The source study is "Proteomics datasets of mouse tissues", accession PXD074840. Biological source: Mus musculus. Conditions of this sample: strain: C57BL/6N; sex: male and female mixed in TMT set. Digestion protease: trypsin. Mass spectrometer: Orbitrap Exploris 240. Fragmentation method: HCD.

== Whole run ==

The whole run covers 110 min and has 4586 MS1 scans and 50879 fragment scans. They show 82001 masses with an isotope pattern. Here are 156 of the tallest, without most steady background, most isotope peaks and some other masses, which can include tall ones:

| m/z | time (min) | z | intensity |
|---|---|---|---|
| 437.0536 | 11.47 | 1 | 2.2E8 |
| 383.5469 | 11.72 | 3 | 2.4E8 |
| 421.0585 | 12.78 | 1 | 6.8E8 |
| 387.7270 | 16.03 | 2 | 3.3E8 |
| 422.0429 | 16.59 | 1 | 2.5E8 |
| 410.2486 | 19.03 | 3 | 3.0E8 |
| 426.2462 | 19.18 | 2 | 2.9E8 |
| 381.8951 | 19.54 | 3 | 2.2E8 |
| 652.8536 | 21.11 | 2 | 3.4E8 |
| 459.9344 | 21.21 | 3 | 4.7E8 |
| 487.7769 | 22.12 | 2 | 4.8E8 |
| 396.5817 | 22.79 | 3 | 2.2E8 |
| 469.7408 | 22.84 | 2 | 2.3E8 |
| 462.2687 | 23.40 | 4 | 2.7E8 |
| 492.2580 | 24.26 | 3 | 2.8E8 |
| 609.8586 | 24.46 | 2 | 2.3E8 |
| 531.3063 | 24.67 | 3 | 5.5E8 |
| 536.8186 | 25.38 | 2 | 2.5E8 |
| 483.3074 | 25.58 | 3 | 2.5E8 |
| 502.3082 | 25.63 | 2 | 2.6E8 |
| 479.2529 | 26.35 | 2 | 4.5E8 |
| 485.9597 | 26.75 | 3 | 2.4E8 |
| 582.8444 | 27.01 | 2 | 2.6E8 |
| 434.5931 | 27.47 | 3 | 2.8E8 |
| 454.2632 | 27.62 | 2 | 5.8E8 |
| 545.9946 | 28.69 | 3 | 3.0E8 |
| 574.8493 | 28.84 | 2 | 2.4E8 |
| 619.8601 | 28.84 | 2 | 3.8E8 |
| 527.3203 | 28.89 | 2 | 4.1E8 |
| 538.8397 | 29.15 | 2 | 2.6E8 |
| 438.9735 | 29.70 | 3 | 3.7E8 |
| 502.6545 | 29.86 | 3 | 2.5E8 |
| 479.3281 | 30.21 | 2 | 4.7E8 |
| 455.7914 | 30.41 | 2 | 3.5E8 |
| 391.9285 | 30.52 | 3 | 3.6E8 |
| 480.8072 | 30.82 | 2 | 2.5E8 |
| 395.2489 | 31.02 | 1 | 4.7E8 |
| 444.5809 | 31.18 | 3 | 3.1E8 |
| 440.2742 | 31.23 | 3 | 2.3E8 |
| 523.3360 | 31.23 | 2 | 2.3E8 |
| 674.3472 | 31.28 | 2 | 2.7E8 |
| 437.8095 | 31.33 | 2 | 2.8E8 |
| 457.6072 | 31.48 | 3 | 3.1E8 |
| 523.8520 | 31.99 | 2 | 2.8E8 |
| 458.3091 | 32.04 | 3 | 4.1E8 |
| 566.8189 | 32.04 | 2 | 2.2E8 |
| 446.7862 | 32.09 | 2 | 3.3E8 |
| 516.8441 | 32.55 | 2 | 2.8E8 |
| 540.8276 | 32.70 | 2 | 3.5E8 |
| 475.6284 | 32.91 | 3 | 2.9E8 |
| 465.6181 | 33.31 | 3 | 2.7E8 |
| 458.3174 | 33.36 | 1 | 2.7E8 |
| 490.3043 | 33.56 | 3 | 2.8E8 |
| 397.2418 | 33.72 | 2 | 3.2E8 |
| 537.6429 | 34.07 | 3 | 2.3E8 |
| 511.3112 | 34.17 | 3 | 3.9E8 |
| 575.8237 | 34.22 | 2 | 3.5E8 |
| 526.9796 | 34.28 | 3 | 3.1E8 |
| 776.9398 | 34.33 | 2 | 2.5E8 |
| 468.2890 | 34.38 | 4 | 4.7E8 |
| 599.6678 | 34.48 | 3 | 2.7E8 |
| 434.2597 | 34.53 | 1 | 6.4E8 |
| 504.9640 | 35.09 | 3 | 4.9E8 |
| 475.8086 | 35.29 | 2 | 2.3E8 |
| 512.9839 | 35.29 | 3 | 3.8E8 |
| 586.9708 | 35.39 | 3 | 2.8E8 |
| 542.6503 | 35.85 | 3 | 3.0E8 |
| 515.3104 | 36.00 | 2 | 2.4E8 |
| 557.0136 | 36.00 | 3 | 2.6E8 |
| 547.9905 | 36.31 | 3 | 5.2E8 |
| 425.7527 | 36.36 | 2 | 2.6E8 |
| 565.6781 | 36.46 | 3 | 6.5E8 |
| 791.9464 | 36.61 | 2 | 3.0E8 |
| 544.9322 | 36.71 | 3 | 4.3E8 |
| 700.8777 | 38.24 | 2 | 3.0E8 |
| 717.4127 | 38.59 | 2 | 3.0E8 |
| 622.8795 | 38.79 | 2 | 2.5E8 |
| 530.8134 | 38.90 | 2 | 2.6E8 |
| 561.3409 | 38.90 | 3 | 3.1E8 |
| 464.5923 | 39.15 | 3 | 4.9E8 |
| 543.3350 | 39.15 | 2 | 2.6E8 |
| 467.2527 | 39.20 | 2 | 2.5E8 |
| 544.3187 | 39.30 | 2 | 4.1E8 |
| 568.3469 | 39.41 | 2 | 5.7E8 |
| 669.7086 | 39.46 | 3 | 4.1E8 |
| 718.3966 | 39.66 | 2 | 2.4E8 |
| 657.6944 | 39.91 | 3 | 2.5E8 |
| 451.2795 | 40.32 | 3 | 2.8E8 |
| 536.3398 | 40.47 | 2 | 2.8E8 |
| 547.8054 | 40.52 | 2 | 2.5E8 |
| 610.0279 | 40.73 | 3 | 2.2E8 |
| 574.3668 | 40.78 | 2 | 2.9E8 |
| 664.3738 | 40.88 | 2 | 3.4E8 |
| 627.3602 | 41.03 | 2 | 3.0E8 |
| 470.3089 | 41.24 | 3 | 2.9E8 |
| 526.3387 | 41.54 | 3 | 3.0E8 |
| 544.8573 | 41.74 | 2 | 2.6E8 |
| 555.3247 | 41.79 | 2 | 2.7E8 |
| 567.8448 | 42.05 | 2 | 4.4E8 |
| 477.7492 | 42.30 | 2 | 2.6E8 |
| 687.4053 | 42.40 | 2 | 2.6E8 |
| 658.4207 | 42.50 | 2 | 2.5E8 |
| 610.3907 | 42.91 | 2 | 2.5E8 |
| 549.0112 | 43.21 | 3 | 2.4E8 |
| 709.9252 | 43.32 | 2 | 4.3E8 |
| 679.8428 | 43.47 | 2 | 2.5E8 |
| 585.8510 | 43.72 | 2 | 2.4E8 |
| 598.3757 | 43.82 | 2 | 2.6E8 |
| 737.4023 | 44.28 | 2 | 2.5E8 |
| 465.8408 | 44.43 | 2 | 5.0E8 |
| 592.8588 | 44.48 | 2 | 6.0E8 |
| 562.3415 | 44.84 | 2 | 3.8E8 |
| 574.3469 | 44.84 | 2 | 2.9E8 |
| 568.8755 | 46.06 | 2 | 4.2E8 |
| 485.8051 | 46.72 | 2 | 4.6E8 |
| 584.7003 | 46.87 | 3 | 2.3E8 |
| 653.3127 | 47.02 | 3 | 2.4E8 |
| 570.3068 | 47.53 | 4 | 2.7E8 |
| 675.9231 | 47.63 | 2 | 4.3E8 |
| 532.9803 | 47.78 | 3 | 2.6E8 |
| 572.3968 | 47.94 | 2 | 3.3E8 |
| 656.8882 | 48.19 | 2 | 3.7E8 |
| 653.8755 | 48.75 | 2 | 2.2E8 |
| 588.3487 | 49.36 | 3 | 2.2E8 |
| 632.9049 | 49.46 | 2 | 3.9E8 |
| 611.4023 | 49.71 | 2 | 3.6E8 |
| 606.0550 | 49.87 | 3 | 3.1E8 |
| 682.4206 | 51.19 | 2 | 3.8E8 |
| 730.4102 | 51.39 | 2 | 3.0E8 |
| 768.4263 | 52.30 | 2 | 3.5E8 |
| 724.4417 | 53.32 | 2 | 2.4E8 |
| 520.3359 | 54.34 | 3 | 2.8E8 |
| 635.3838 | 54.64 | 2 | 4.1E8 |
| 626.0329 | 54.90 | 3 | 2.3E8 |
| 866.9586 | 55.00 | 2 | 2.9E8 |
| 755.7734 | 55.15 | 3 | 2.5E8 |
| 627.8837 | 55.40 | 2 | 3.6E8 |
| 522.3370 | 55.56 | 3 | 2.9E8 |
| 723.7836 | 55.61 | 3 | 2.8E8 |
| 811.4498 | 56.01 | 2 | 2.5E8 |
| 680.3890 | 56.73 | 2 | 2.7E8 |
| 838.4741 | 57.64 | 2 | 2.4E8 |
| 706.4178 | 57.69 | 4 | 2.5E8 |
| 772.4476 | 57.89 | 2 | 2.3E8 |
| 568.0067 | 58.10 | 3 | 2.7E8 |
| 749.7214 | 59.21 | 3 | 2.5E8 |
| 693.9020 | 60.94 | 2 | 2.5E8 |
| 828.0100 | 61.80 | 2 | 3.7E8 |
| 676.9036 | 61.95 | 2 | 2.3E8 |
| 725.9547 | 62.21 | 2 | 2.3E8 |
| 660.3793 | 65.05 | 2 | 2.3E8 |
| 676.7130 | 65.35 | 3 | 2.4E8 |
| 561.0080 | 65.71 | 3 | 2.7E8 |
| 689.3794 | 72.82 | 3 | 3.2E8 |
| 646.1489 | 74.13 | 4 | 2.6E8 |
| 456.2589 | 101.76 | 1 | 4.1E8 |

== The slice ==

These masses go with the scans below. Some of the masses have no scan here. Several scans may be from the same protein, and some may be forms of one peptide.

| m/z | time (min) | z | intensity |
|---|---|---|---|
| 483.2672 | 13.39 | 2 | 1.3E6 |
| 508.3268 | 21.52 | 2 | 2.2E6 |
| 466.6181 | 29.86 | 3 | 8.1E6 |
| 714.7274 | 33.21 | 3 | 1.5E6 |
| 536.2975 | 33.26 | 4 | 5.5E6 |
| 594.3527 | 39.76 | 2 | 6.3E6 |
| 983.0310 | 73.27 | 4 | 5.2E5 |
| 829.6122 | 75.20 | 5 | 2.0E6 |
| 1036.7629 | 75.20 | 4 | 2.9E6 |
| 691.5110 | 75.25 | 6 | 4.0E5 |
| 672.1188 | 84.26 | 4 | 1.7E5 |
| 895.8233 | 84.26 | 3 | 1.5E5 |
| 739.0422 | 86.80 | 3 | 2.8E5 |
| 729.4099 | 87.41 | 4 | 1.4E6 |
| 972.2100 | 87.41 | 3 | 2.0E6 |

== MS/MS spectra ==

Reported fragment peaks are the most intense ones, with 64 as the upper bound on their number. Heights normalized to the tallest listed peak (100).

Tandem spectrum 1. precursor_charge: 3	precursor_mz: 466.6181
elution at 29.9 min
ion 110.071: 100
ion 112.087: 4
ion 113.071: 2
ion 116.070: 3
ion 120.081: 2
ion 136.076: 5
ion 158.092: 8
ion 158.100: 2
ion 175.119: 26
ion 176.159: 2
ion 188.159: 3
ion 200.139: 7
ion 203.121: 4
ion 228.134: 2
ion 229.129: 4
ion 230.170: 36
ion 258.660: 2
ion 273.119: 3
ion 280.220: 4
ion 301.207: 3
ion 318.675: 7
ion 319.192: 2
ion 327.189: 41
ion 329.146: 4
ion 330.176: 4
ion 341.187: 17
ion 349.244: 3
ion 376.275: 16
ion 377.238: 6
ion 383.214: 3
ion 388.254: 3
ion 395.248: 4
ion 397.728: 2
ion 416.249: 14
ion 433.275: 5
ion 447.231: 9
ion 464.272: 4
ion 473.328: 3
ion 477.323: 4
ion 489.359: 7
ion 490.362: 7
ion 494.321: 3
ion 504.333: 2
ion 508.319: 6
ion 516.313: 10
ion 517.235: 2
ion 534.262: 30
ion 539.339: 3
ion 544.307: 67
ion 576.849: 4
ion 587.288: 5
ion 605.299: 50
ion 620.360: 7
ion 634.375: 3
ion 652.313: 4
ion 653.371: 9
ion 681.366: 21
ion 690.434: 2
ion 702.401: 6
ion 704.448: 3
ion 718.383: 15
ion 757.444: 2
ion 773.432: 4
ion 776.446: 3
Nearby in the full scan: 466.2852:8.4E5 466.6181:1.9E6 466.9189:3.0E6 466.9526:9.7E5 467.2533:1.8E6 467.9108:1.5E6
Candidates:
1. (+229.16)-K(+229.16)WLEHAR, probability 90%
Source protein: Delta-1-pyrroline-5-carboxylate dehydrogenase, mitochondrial (Aldh4a1, Q8CHT0)
Peaks accounted for:
175.119,y1
383.214,y3
508.319,b4++
576.849,b5++
158.092,y1-NH3
229.129,y2-NH3
110.071,immonium H
112.087,immonium R-NH3
230.170,whole tag

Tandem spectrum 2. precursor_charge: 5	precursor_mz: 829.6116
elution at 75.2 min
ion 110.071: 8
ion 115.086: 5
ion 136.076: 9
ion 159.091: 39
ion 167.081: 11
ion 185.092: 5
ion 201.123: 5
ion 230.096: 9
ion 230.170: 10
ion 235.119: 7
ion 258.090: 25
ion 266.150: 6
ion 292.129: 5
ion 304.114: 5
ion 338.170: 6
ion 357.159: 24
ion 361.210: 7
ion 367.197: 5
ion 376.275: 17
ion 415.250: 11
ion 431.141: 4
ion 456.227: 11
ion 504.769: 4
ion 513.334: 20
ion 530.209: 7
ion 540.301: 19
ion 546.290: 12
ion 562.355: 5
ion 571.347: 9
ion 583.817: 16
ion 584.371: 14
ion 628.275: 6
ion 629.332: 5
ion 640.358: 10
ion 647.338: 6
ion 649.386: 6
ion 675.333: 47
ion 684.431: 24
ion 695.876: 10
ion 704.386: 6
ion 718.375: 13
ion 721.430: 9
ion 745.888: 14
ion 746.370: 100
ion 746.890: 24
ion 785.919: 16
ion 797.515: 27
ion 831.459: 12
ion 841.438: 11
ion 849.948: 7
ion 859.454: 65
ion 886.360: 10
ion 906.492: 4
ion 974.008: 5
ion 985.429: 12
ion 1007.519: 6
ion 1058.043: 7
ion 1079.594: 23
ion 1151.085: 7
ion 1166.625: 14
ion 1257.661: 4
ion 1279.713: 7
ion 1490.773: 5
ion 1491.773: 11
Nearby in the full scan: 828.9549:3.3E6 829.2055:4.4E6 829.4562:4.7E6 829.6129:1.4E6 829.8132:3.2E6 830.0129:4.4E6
Candidates:
1. (+229.16)-GQMEAIPC(+57.02)VVGDEEVWTSDIQYQLSPFNHAHK(+229.16), probability 99%
Source protein: Delta-1-pyrroline-5-carboxylate dehydrogenase, mitochondrial (Aldh4a1, Q8CHT0)
Peaks accounted for:
376.275,y1
513.334,y2
584.371,y3
721.430,y4
1079.594,y7
540.301,y7++
1166.625,y8
583.817,y8++
1279.713,y9
640.358,y9++
704.386,y10++
785.919,y11++
849.948,y12++
906.492,y13++
1007.519,y15++
1058.043,y16++
1151.085,y17++
415.250,b2
546.290,b3
675.333,b4
746.370,b5
859.454,b6
695.876,y10-NH3++
841.438,b6-H2O
647.338,a4
718.375,a5
831.459,a6
167.081,internal SP-H2O
185.092,internal SP
201.123,internal LS
230.096,internal PC(+57.02)-CO
258.090,internal PC(+57.02)
292.129,internal QY
304.114,internal TSD
357.159,internal PC(+57.02)V
431.141,internal GDEE
456.227,internal PC(+57.02)VV
628.275,internal PC(+57.02)VVGD
110.071,immonium H
136.076,immonium Y
159.091,immonium W
230.170,whole tag
Probable co-eluting peptide: (+229.16)-MPILIPSLSWGGEVIPHAAAQEHSWK(+229.16), 4+, precursor 828.95. Ions: y2 562.355, b3 571.347, y3 649.386, b4 684.431, b5 797.515, y11 1490.773

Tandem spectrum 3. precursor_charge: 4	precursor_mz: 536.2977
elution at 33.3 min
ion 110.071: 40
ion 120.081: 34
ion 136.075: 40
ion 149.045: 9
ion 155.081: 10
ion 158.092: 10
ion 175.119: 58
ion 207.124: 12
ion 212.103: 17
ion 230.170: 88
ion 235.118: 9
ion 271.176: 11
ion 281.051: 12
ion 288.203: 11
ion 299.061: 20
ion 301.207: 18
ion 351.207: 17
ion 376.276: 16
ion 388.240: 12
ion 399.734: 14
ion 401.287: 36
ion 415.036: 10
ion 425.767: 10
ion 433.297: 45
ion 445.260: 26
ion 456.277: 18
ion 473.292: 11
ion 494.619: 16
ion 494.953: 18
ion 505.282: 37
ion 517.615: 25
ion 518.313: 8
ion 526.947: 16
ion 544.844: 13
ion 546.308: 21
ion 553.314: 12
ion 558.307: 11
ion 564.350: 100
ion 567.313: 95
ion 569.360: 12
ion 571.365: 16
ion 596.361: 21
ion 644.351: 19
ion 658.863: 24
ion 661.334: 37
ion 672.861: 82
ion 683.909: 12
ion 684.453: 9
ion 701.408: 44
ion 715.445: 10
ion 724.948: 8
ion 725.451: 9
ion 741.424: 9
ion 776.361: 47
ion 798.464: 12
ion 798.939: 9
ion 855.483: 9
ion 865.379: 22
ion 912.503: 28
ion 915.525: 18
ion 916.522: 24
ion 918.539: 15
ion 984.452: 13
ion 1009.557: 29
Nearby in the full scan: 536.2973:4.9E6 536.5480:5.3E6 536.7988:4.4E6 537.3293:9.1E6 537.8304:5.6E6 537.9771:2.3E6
Candidates:
1. (+229.16)-ASGTN(+0.98)DK(+229.16)PGGPHYILR, probability 99%
Source protein: Delta-1-pyrroline-5-carboxylate dehydrogenase, mitochondrial (Aldh4a1, Q8CHT0)
Peaks accounted for:
175.119,y1
288.203,y2
401.287,y3
564.350,y4
701.408,y5
351.207,y5++
798.464,y6
399.734,y6++
855.483,y7
912.503,y8
1009.557,y9
505.282,y9++
683.909,y10++
456.277,y10+++
741.424,y11++
494.619,y11+++
798.939,y12++
301.207,b1
388.240,b2
445.260,b3
546.308,b4
661.334,b5
776.361,b6
567.313,b7++
644.351,b9++
672.861,b10++
526.947,b12+++
158.092,y1-NH3
271.176,y2-NH3
558.307,b7-H2O++
518.313,a4
155.081,internal PG
207.124,internal PH-CO
212.103,internal PGG
235.118,internal PH
473.292,internal DK(+229.16)
569.360,internal K(+229.16)PGG
110.071,immonium H
136.075,immonium Y
230.170,whole tag
494.953,y11+++ 13C

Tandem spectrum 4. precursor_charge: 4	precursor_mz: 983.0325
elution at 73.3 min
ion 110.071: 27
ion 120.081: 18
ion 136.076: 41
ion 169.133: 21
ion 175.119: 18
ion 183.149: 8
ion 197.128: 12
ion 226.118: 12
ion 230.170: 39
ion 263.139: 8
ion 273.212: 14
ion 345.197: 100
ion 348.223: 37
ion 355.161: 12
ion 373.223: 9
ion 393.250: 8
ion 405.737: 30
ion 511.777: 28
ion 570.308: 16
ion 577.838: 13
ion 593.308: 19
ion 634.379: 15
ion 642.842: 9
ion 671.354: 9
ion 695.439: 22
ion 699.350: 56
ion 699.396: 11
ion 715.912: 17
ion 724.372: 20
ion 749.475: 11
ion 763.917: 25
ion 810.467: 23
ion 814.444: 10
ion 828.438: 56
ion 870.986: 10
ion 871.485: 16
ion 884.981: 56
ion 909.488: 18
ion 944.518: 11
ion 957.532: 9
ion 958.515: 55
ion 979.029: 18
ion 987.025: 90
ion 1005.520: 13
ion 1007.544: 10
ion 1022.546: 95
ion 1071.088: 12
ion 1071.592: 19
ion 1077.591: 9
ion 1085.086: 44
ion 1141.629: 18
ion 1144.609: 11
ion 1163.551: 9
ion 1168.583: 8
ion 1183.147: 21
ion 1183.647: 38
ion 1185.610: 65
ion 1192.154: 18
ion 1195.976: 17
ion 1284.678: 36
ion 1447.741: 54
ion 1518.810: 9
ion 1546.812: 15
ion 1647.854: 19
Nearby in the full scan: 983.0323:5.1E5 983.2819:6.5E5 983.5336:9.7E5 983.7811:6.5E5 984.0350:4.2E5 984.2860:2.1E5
Candidates:
1. (+229.16)-DPQEPIMK(+229.16)EEIFGPVLTVYVYPDDK(+229.16)YR, probability 99%
Source protein: Delta-1-pyrroline-5-carboxylate dehydrogenase, mitochondrial (Aldh4a1, Q8CHT0)
Peaks accounted for:
175.119,y1
695.439,y3
348.223,y3++
810.467,y4
405.737,y4++
1022.546,y6
511.777,y6++
1185.610,y7
593.308,y7++
1284.678,y8
642.842,y8++
1447.741,y9
724.372,y9++
1546.812,y10
1647.854,y11
979.029,y14++
1007.544,y15++
1077.591,y23+++
345.197,b1
570.308,b3
699.350,b4
909.488,b6
699.396,b8++
763.917,b9++
828.438,b10++
884.981,b11++
958.515,b12++
987.025,b13++
1085.086,b15++
1141.629,b16++
1192.154,b17++
1005.520,y6-NH3
1168.583,y7-NH3
1183.147,b17-H2O++
1183.647,b17-NH3++
671.354,a4
169.133,internal PV-CO
197.128,internal PV
226.118,internal PQ
263.139,internal VY
355.161,internal PQE
957.532,internal PIMK(+229.16)EE
120.081,immonium F
136.076,immonium Y
230.170,whole tag

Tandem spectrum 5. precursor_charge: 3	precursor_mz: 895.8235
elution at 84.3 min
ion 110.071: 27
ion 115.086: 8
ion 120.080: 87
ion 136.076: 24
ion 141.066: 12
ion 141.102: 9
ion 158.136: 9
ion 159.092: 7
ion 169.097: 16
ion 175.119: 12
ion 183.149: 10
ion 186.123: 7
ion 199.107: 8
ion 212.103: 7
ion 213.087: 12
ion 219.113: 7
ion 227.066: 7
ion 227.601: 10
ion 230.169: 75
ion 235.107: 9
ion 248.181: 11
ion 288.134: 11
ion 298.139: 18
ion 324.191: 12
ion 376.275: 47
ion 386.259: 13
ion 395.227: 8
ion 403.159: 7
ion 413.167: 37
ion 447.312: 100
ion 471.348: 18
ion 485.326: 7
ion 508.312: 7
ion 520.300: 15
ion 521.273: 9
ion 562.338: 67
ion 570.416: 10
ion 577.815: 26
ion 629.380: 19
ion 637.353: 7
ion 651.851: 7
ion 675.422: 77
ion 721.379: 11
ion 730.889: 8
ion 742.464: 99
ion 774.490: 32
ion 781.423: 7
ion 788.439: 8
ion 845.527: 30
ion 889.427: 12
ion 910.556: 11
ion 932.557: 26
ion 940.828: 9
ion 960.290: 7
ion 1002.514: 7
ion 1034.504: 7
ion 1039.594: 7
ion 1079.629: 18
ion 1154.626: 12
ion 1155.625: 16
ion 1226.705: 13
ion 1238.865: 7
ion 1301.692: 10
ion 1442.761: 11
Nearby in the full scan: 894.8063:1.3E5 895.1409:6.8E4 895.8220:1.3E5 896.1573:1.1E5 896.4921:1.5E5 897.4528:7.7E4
Candidates:
1. IK(+229.16)VGDPAEDFGTFFSAVIDAK(+229.16), probability 99%
Source protein: Delta-1-pyrroline-5-carboxylate dehydrogenase, mitochondrial (Aldh4a1, Q8CHT0)
Peaks accounted for:
376.275,y1
447.312,y2
562.338,y3
675.422,y4
774.490,y5
845.527,y6
932.557,y7
1079.629,y8
1226.705,y9
471.348,b2
570.416,b3
742.464,b5
910.556,b7
1039.594,b8
520.300,b8++
1154.626,b9
577.815,b9++
1301.692,b10
721.379,b12-H2O++
141.102,internal PA-CO
169.097,internal PA
213.087,internal DP
235.107,internal FS
298.139,internal PAE
413.167,internal DPAE
629.380,internal K(+229.16)VGD
120.080,immonium F
230.169,whole tag
1155.625,b9 13C

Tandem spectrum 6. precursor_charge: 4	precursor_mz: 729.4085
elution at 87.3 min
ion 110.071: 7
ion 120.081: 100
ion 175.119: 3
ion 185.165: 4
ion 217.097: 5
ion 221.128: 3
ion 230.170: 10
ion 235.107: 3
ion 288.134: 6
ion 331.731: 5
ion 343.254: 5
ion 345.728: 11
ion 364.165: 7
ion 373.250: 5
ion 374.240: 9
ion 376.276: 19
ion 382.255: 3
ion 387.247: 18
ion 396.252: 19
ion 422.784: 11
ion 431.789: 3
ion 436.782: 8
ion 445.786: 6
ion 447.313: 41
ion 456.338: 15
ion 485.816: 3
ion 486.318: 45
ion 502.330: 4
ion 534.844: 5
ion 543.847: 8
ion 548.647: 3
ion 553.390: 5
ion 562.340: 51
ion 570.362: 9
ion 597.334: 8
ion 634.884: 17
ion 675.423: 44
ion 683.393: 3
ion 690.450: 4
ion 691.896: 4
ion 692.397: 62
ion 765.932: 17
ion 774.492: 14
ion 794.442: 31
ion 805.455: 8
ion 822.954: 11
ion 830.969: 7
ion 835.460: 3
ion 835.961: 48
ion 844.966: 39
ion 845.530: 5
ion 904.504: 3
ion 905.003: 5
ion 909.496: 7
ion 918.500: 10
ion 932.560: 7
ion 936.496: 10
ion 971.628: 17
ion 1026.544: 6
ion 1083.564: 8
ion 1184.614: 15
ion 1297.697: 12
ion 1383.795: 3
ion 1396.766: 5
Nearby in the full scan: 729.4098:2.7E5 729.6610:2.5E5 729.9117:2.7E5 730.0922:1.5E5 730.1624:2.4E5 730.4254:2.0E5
Relative to scan 5, the neutral mass is about 229.16 Da heavier. Shared peaks include scan 5's y1, y2, y3, y4, y5, y6 and y7. Shifted by that mass, divided by the ion's charge: scan 5's b5 to 971.628, b8++ to 634.884, b9 to 1383.795, b9++ to 692.397.
Candidates:
1. (+229.16)-IK(+229.16)VGDPAEDFGTFFSAVIDAK(+229.16), probability 99%
Source protein: Delta-1-pyrroline-5-carboxylate dehydrogenase, mitochondrial (Aldh4a1, Q8CHT0)
Peaks accounted for:
376.276,y1
447.313,y2
562.340,y3
675.423,y4
774.492,y5
845.530,y6
932.560,y7
343.254,b1
971.628,b5
486.318,b5++
534.844,b6++
570.362,b7++
634.884,b8++
1383.795,b9
692.397,b9++
765.932,b10++
794.442,b11++
844.966,b12++
918.500,b13++
683.393,b9-H2O++
835.961,b12-H2O++
909.496,b13-H2O++
1026.544,b15-H2O++
217.097,internal FS-H2O
235.107,internal FS
120.081,immonium F
230.170,whole tag
Probable co-eluting peptide: (+229.16)-LIPHTVLTFMFLEQLR, 3+, precursor 729.76. Ions: y1 175.119, b2 456.338, b3 553.390, b4 690.450, y6 805.455, y7 936.496, y8 1083.564, y9 1184.614, y10 1297.697, y11 1396.766

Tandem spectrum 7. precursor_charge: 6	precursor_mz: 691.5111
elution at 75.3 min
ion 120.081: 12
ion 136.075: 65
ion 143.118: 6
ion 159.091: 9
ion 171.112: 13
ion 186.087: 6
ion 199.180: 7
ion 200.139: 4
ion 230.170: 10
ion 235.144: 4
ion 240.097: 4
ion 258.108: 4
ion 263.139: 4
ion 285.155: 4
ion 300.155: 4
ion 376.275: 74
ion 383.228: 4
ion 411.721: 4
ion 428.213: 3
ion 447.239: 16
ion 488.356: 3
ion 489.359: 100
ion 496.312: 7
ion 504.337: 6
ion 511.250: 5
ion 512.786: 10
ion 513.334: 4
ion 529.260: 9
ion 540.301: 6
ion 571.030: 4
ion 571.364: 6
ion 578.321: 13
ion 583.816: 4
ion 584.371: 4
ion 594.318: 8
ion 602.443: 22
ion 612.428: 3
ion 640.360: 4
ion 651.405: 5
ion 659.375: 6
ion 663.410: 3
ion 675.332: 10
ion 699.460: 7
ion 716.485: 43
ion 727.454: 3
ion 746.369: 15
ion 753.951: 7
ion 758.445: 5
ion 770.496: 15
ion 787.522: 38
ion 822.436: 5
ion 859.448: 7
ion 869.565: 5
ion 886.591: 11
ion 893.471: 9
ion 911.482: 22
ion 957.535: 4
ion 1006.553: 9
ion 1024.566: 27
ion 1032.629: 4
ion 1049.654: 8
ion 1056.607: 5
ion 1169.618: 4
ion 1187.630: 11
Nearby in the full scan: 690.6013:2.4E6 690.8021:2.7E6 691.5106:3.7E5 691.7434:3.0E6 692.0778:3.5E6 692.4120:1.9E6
The same neutral mass as scan 2, at another charge and at about the same time. Recurring here: that scan's b5, b6, y1, y2, y3, y7++, y8++ and y9++.
Candidates:
1. (+229.16)-GQMEAIPC(+57.02)VVGDEEVWTSDIQYQLSPFNHAHK(+229.16), probability 90%
Source protein: Delta-1-pyrroline-5-carboxylate dehydrogenase, mitochondrial (Aldh4a1, Q8CHT0)
Peaks accounted for:
376.275,y1
513.334,y2
584.371,y3
540.301,y7++
583.816,y8++
640.360,y9++
675.332,b4
746.369,b5
859.448,b6
496.312,y2-NH3
529.260,b3-NH3
120.081,immonium F
136.075,immonium Y
159.091,immonium W
230.170,whole tag

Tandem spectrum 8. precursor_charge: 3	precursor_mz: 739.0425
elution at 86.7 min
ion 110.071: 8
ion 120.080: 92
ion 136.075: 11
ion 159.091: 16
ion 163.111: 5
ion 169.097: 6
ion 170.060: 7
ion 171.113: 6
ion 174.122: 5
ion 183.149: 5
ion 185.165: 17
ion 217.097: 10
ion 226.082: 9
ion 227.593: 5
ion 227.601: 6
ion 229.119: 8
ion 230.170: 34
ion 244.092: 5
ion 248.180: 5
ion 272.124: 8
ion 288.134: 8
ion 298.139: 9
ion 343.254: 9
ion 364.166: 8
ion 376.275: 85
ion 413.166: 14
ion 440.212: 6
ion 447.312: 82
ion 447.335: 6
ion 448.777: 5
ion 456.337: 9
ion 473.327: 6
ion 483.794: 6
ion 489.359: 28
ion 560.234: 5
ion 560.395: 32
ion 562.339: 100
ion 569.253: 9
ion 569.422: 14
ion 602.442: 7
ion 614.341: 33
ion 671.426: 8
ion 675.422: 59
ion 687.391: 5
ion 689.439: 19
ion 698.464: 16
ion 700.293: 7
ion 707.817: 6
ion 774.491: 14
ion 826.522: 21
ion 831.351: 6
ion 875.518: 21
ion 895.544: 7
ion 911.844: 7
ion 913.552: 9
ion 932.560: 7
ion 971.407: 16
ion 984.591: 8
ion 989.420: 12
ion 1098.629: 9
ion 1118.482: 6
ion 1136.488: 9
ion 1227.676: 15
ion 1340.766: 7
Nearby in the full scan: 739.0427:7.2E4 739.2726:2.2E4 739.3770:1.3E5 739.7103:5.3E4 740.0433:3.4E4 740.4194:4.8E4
Against scan 5, this peptide measures about 470.34 Da lighter. Shared peaks include scan 5's y1, y2, y3, y4, y5 and y7. Shifted by that mass: scan 5's b5 to 272.124 (b3 here), b7 to 440.212 (b5 here), b8 to 569.253 (b6 here), b10 to 831.351 (b8 here).
Candidates:
1. VGDPAEDFGTFFSAVIDAK(+229.16), probability 99%
Source protein: Delta-1-pyrroline-5-carboxylate dehydrogenase, mitochondrial (Aldh4a1, Q8CHT0)
Peaks accounted for:
376.275,y1
447.312,y2
562.339,y3
675.422,y4
774.491,y5
932.560,y7
272.124,b3
440.212,b5
569.253,b6
831.351,b8
989.420,b10
1136.488,b11
971.407,b10-H2O
1118.482,b11-H2O
169.097,internal PA
171.113,internal AV
229.119,internal ID
298.139,internal PAE
413.166,internal DPAE
560.234,internal PAEDF
120.080,immonium F
230.170,whole tag

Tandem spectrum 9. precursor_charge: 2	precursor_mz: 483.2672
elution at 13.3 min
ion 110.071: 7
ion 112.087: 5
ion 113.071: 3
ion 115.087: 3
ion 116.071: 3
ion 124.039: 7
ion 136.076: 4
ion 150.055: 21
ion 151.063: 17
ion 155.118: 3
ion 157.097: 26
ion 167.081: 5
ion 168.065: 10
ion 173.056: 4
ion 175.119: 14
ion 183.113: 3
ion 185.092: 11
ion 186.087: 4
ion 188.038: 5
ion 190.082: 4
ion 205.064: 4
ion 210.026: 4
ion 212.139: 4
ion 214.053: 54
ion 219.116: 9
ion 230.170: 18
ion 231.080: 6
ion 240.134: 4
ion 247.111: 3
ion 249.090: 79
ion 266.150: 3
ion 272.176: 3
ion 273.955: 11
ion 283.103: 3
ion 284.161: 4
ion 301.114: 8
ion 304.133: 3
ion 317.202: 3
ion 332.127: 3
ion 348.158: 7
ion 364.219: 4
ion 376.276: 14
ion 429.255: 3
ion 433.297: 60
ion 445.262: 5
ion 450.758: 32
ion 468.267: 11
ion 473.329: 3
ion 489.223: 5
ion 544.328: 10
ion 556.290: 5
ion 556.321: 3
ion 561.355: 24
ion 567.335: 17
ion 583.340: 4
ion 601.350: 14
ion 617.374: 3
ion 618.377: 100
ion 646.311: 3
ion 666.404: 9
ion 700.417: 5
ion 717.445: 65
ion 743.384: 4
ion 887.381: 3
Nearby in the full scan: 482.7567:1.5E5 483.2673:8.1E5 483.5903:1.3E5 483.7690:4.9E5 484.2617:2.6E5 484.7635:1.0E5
Candidates:
1. TM(+15.99)VGQGK(+229.16), probability 99%
Source protein: Delta-1-pyrroline-5-carboxylate dehydrogenase, mitochondrial (Aldh4a1, Q8CHT0)
Peaks accounted for:
376.276,y1
433.297,y2
561.355,y3
618.377,y4
717.445,y5
249.090,b2
348.158,b3
544.328,y3-NH3
601.350,y4-NH3
700.417,y5-NH3
185.092,b2-CH4SO
231.080,b2-H2O
284.161,b3-CH4SO
157.097,internal VG
186.087,internal GQ
219.116,internal M(+15.99)V-CO
247.111,internal M(+15.99)V
304.133,internal M(+15.99)VG
230.170,whole tag

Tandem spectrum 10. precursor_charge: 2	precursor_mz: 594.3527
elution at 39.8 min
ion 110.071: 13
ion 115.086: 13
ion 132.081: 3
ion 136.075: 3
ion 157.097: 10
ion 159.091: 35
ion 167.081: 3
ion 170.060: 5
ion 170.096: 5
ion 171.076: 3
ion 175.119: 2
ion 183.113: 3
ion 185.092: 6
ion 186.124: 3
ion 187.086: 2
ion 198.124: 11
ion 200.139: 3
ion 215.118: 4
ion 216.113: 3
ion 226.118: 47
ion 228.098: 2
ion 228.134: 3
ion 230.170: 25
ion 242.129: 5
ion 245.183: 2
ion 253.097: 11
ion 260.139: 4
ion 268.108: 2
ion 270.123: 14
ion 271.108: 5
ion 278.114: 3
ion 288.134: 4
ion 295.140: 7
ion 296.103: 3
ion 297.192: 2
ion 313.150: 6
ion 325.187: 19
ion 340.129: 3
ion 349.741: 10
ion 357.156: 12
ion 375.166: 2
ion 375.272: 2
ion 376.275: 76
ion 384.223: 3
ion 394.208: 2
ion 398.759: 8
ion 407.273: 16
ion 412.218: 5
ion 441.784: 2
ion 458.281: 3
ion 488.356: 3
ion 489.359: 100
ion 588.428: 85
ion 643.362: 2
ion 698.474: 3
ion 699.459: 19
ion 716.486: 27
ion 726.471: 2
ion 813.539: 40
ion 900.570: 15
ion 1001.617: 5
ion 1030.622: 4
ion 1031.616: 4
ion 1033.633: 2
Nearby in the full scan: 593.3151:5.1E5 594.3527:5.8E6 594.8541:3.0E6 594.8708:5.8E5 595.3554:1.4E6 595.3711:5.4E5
Candidates:
1. WTSPQVIK(+229.16), probability 99%
Source protein: Delta-1-pyrroline-5-carboxylate dehydrogenase, mitochondrial (Aldh4a1, Q8CHT0)
Peaks accounted for:
376.275,y1
489.359,y2
588.428,y3
716.486,y4
813.539,y5
407.273,y5++
900.570,y6
1001.617,y7
288.134,b2
375.166,b3
698.474,y4-H2O
699.459,y4-NH3
398.759,y5-NH3++
441.784,y6-H2O++
270.123,b2-H2O
357.156,b3-H2O
260.139,a2
157.097,internal SP-CO
167.081,internal SP-H2O
185.092,internal SP
198.124,internal PQ-CO
200.139,internal QV-CO
226.118,internal PQ
228.134,internal QV
295.140,internal SPQ-H2O
313.150,internal SPQ
325.187,internal PQV
412.218,internal SPQV
159.091,immonium W
230.170,whole tag

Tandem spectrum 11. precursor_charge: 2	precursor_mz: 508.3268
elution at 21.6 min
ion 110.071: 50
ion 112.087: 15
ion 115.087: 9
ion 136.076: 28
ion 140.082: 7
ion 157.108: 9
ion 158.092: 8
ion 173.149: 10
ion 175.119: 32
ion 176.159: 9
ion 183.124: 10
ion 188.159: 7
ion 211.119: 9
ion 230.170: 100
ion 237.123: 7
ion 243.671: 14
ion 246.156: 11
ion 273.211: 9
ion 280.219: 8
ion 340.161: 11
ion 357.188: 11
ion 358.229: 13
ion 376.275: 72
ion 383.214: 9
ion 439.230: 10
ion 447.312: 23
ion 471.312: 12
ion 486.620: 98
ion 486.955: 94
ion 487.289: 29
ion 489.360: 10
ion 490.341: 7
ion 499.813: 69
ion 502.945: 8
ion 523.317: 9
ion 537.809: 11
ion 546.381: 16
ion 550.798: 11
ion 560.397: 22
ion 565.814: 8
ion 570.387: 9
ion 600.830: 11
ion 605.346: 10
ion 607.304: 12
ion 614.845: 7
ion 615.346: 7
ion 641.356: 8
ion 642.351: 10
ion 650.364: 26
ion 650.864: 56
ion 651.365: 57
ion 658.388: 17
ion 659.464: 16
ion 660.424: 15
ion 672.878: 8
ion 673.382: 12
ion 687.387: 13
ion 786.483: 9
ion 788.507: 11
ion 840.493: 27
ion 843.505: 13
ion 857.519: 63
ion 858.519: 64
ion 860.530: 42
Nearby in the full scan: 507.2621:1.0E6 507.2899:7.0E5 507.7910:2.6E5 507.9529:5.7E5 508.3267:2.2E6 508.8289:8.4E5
Candidates:
1. RAEVLAK(+229.16), probability 99%
Source protein: Delta-1-pyrroline-5-carboxylate dehydrogenase, mitochondrial (Aldh4a1, Q8CHT0) (or a close relative)
Peaks accounted for:
376.275,y1
447.312,y2
560.397,y3
659.464,y4
788.507,y5
357.188,b3
211.119,b2-NH3
340.161,b3-NH3
439.230,b4-NH3
499.813,precursor-NH3++
112.087,immonium R-NH3
230.170,whole tag

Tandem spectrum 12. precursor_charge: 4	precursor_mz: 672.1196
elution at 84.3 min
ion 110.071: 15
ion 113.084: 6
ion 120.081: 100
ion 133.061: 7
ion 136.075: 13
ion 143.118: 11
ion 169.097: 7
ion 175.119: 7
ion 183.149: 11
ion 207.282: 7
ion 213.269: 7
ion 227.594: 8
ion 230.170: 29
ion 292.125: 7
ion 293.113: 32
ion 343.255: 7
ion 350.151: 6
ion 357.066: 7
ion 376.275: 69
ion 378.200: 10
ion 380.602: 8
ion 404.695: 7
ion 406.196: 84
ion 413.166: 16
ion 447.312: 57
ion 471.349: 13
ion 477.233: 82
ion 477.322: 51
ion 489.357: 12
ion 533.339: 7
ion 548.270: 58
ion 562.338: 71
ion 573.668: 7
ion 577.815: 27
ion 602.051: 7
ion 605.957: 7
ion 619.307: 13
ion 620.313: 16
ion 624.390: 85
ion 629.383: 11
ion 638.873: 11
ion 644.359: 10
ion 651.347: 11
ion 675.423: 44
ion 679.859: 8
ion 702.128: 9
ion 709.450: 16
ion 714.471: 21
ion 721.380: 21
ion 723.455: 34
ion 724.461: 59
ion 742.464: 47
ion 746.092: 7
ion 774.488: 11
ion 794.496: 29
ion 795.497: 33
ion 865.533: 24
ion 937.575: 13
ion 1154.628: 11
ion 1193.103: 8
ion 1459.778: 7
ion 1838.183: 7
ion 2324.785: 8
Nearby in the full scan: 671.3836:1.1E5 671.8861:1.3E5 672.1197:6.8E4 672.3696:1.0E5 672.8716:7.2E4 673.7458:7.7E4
Same neutral mass as scan 5, at another charge and at about the same time. Shared peaks include scan 5's b5, b9, b9++, y1, y2, y3, y4 and y5.
Candidates:
1. IK(+229.16)VGDPAEDFGTFFSAVIDAK(+229.16), probability 99%
Source protein: Delta-1-pyrroline-5-carboxylate dehydrogenase, mitochondrial (Aldh4a1, Q8CHT0)
Peaks accounted for:
376.275,y1
447.312,y2
562.338,y3
675.423,y4
774.488,y5
471.349,b2
742.464,b5
1154.628,b9
577.815,b9++
651.347,b10++
679.859,b11++
721.380,b12-H2O++
714.471,a5
413.166,internal DPAE
629.383,internal K(+229.16)VGD
120.081,immonium F
230.170,whole tag

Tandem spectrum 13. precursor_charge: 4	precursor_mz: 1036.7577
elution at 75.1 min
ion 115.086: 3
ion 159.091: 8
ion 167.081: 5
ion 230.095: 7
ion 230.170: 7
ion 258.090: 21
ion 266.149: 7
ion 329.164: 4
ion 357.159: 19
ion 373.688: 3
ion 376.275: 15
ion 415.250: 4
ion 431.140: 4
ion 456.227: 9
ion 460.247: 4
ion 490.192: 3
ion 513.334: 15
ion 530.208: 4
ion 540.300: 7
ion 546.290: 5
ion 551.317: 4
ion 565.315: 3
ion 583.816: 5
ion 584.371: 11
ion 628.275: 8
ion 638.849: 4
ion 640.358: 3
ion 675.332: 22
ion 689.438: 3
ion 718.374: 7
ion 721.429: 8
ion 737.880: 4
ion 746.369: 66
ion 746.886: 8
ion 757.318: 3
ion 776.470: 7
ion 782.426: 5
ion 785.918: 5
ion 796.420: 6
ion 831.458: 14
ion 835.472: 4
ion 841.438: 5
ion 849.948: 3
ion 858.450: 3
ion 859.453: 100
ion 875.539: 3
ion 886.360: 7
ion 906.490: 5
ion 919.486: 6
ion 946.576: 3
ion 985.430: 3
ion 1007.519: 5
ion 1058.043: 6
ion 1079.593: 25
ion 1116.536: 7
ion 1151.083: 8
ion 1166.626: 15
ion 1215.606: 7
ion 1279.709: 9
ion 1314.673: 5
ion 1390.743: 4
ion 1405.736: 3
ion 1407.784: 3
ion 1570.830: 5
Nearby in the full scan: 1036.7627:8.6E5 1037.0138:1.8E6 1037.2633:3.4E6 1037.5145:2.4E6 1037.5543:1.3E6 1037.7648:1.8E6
Same neutral mass as scan 2, at another charge and at about the same time. Recurring here: that scan's y9, y9++, y11++, y12++, y13++, y15++, y16++ and y17++.
Candidates:
1. (+229.16)-GQMEAIPC(+57.02)VVGDEEVWTSDIQYQLSPFNHAHK(+229.16), probability 90%
Source protein: Delta-1-pyrroline-5-carboxylate dehydrogenase, mitochondrial (Aldh4a1, Q8CHT0)
Peaks accounted for:
376.275,y1
513.334,y2
584.371,y3
721.429,y4
835.472,y5
1079.593,y7
540.300,y7++
1166.626,y8
583.816,y8++
1279.709,y9
640.358,y9++
1570.830,y11
785.918,y11++
849.948,y12++
906.490,y13++
1007.519,y15++
1058.043,y16++
1151.083,y17++
415.250,b2
546.290,b3
675.332,b4
746.369,b5
859.453,b6
1116.536,b8
1215.606,b9
1314.673,b10
1390.743,y10-NH3
841.438,b6-H2O
718.374,a5
831.458,a6
230.095,internal PC(+57.02)-CO
258.090,internal PC(+57.02)
357.159,internal PC(+57.02)V
431.140,internal GDEE
456.227,internal PC(+57.02)VV
490.192,internal WTSD
628.275,internal PC(+57.02)VVGD
159.091,immonium W
230.170,whole tag
Probable co-eluting peptide: (+229.16)-LFYEHPIFSEVISDQEAVSALEK(+229.16), 3+, precursor 1037.22. Ions: y4 689.438, y5 776.470, b4 782.426, y6 875.539, b5 919.486, y7 946.576, y11 1405.736

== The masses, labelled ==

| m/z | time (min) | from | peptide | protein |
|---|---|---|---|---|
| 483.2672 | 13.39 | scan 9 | TM(+15.99)VGQGK(+229.16) | Aldh4a1 |
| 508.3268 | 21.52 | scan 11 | RAEVLAK(+229.16) | Aldh4a1 (or a close relative) |
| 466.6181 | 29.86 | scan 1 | (+229.16)-K(+229.16)WLEHAR | Aldh4a1 |
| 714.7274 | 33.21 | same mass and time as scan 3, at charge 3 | (+229.16)-ASGTN(+0.98)DK(+229.16)PGGPHYILR | Aldh4a1 |
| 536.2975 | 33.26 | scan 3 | (+229.16)-ASGTN(+0.98)DK(+229.16)PGGPHYILR | Aldh4a1 |
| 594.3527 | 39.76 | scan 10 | WTSPQVIK(+229.16) | Aldh4a1 |
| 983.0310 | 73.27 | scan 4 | (+229.16)-DPQEPIMK(+229.16)EEIFGPVLTVYVYPDDK(+229.16)YR | Aldh4a1 |
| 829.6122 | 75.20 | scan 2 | (+229.16)-GQMEAIPC(+57.02)VVGDEEVWTSDIQYQLSPFNHAHK(+229.16) | Aldh4a1 |
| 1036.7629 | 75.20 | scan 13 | (+229.16)-GQMEAIPC(+57.02)VVGDEEVWTSDIQYQLSPFNHAHK(+229.16) | Aldh4a1 |
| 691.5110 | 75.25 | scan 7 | (+229.16)-GQMEAIPC(+57.02)VVGDEEVWTSDIQYQLSPFNHAHK(+229.16) | Aldh4a1 |
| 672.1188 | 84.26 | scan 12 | IK(+229.16)VGDPAEDFGTFFSAVIDAK(+229.16) | Aldh4a1 |
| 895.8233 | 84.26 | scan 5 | IK(+229.16)VGDPAEDFGTFFSAVIDAK(+229.16) | Aldh4a1 |
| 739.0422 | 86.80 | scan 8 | VGDPAEDFGTFFSAVIDAK(+229.16) | Aldh4a1 |
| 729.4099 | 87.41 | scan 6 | (+229.16)-IK(+229.16)VGDPAEDFGTFFSAVIDAK(+229.16) | Aldh4a1 |
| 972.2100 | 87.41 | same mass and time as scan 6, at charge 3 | (+229.16)-IK(+229.16)VGDPAEDFGTFFSAVIDAK(+229.16) | Aldh4a1 |

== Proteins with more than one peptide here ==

- Scans 1, 2, 3, 4, 5, 6, 7, 8, 9, 10, 11, 12 and 13: 9 peptides of Delta-1-pyrroline-5-carboxylate dehydrogenase, mitochondrial (Aldh4a1, Q8CHT0). These scans cover residues 58-89, 139-152, 374-394, 401-407, 437-463 and 524-547 of its 562 residues. 1 of the peptides could also come from a close relative.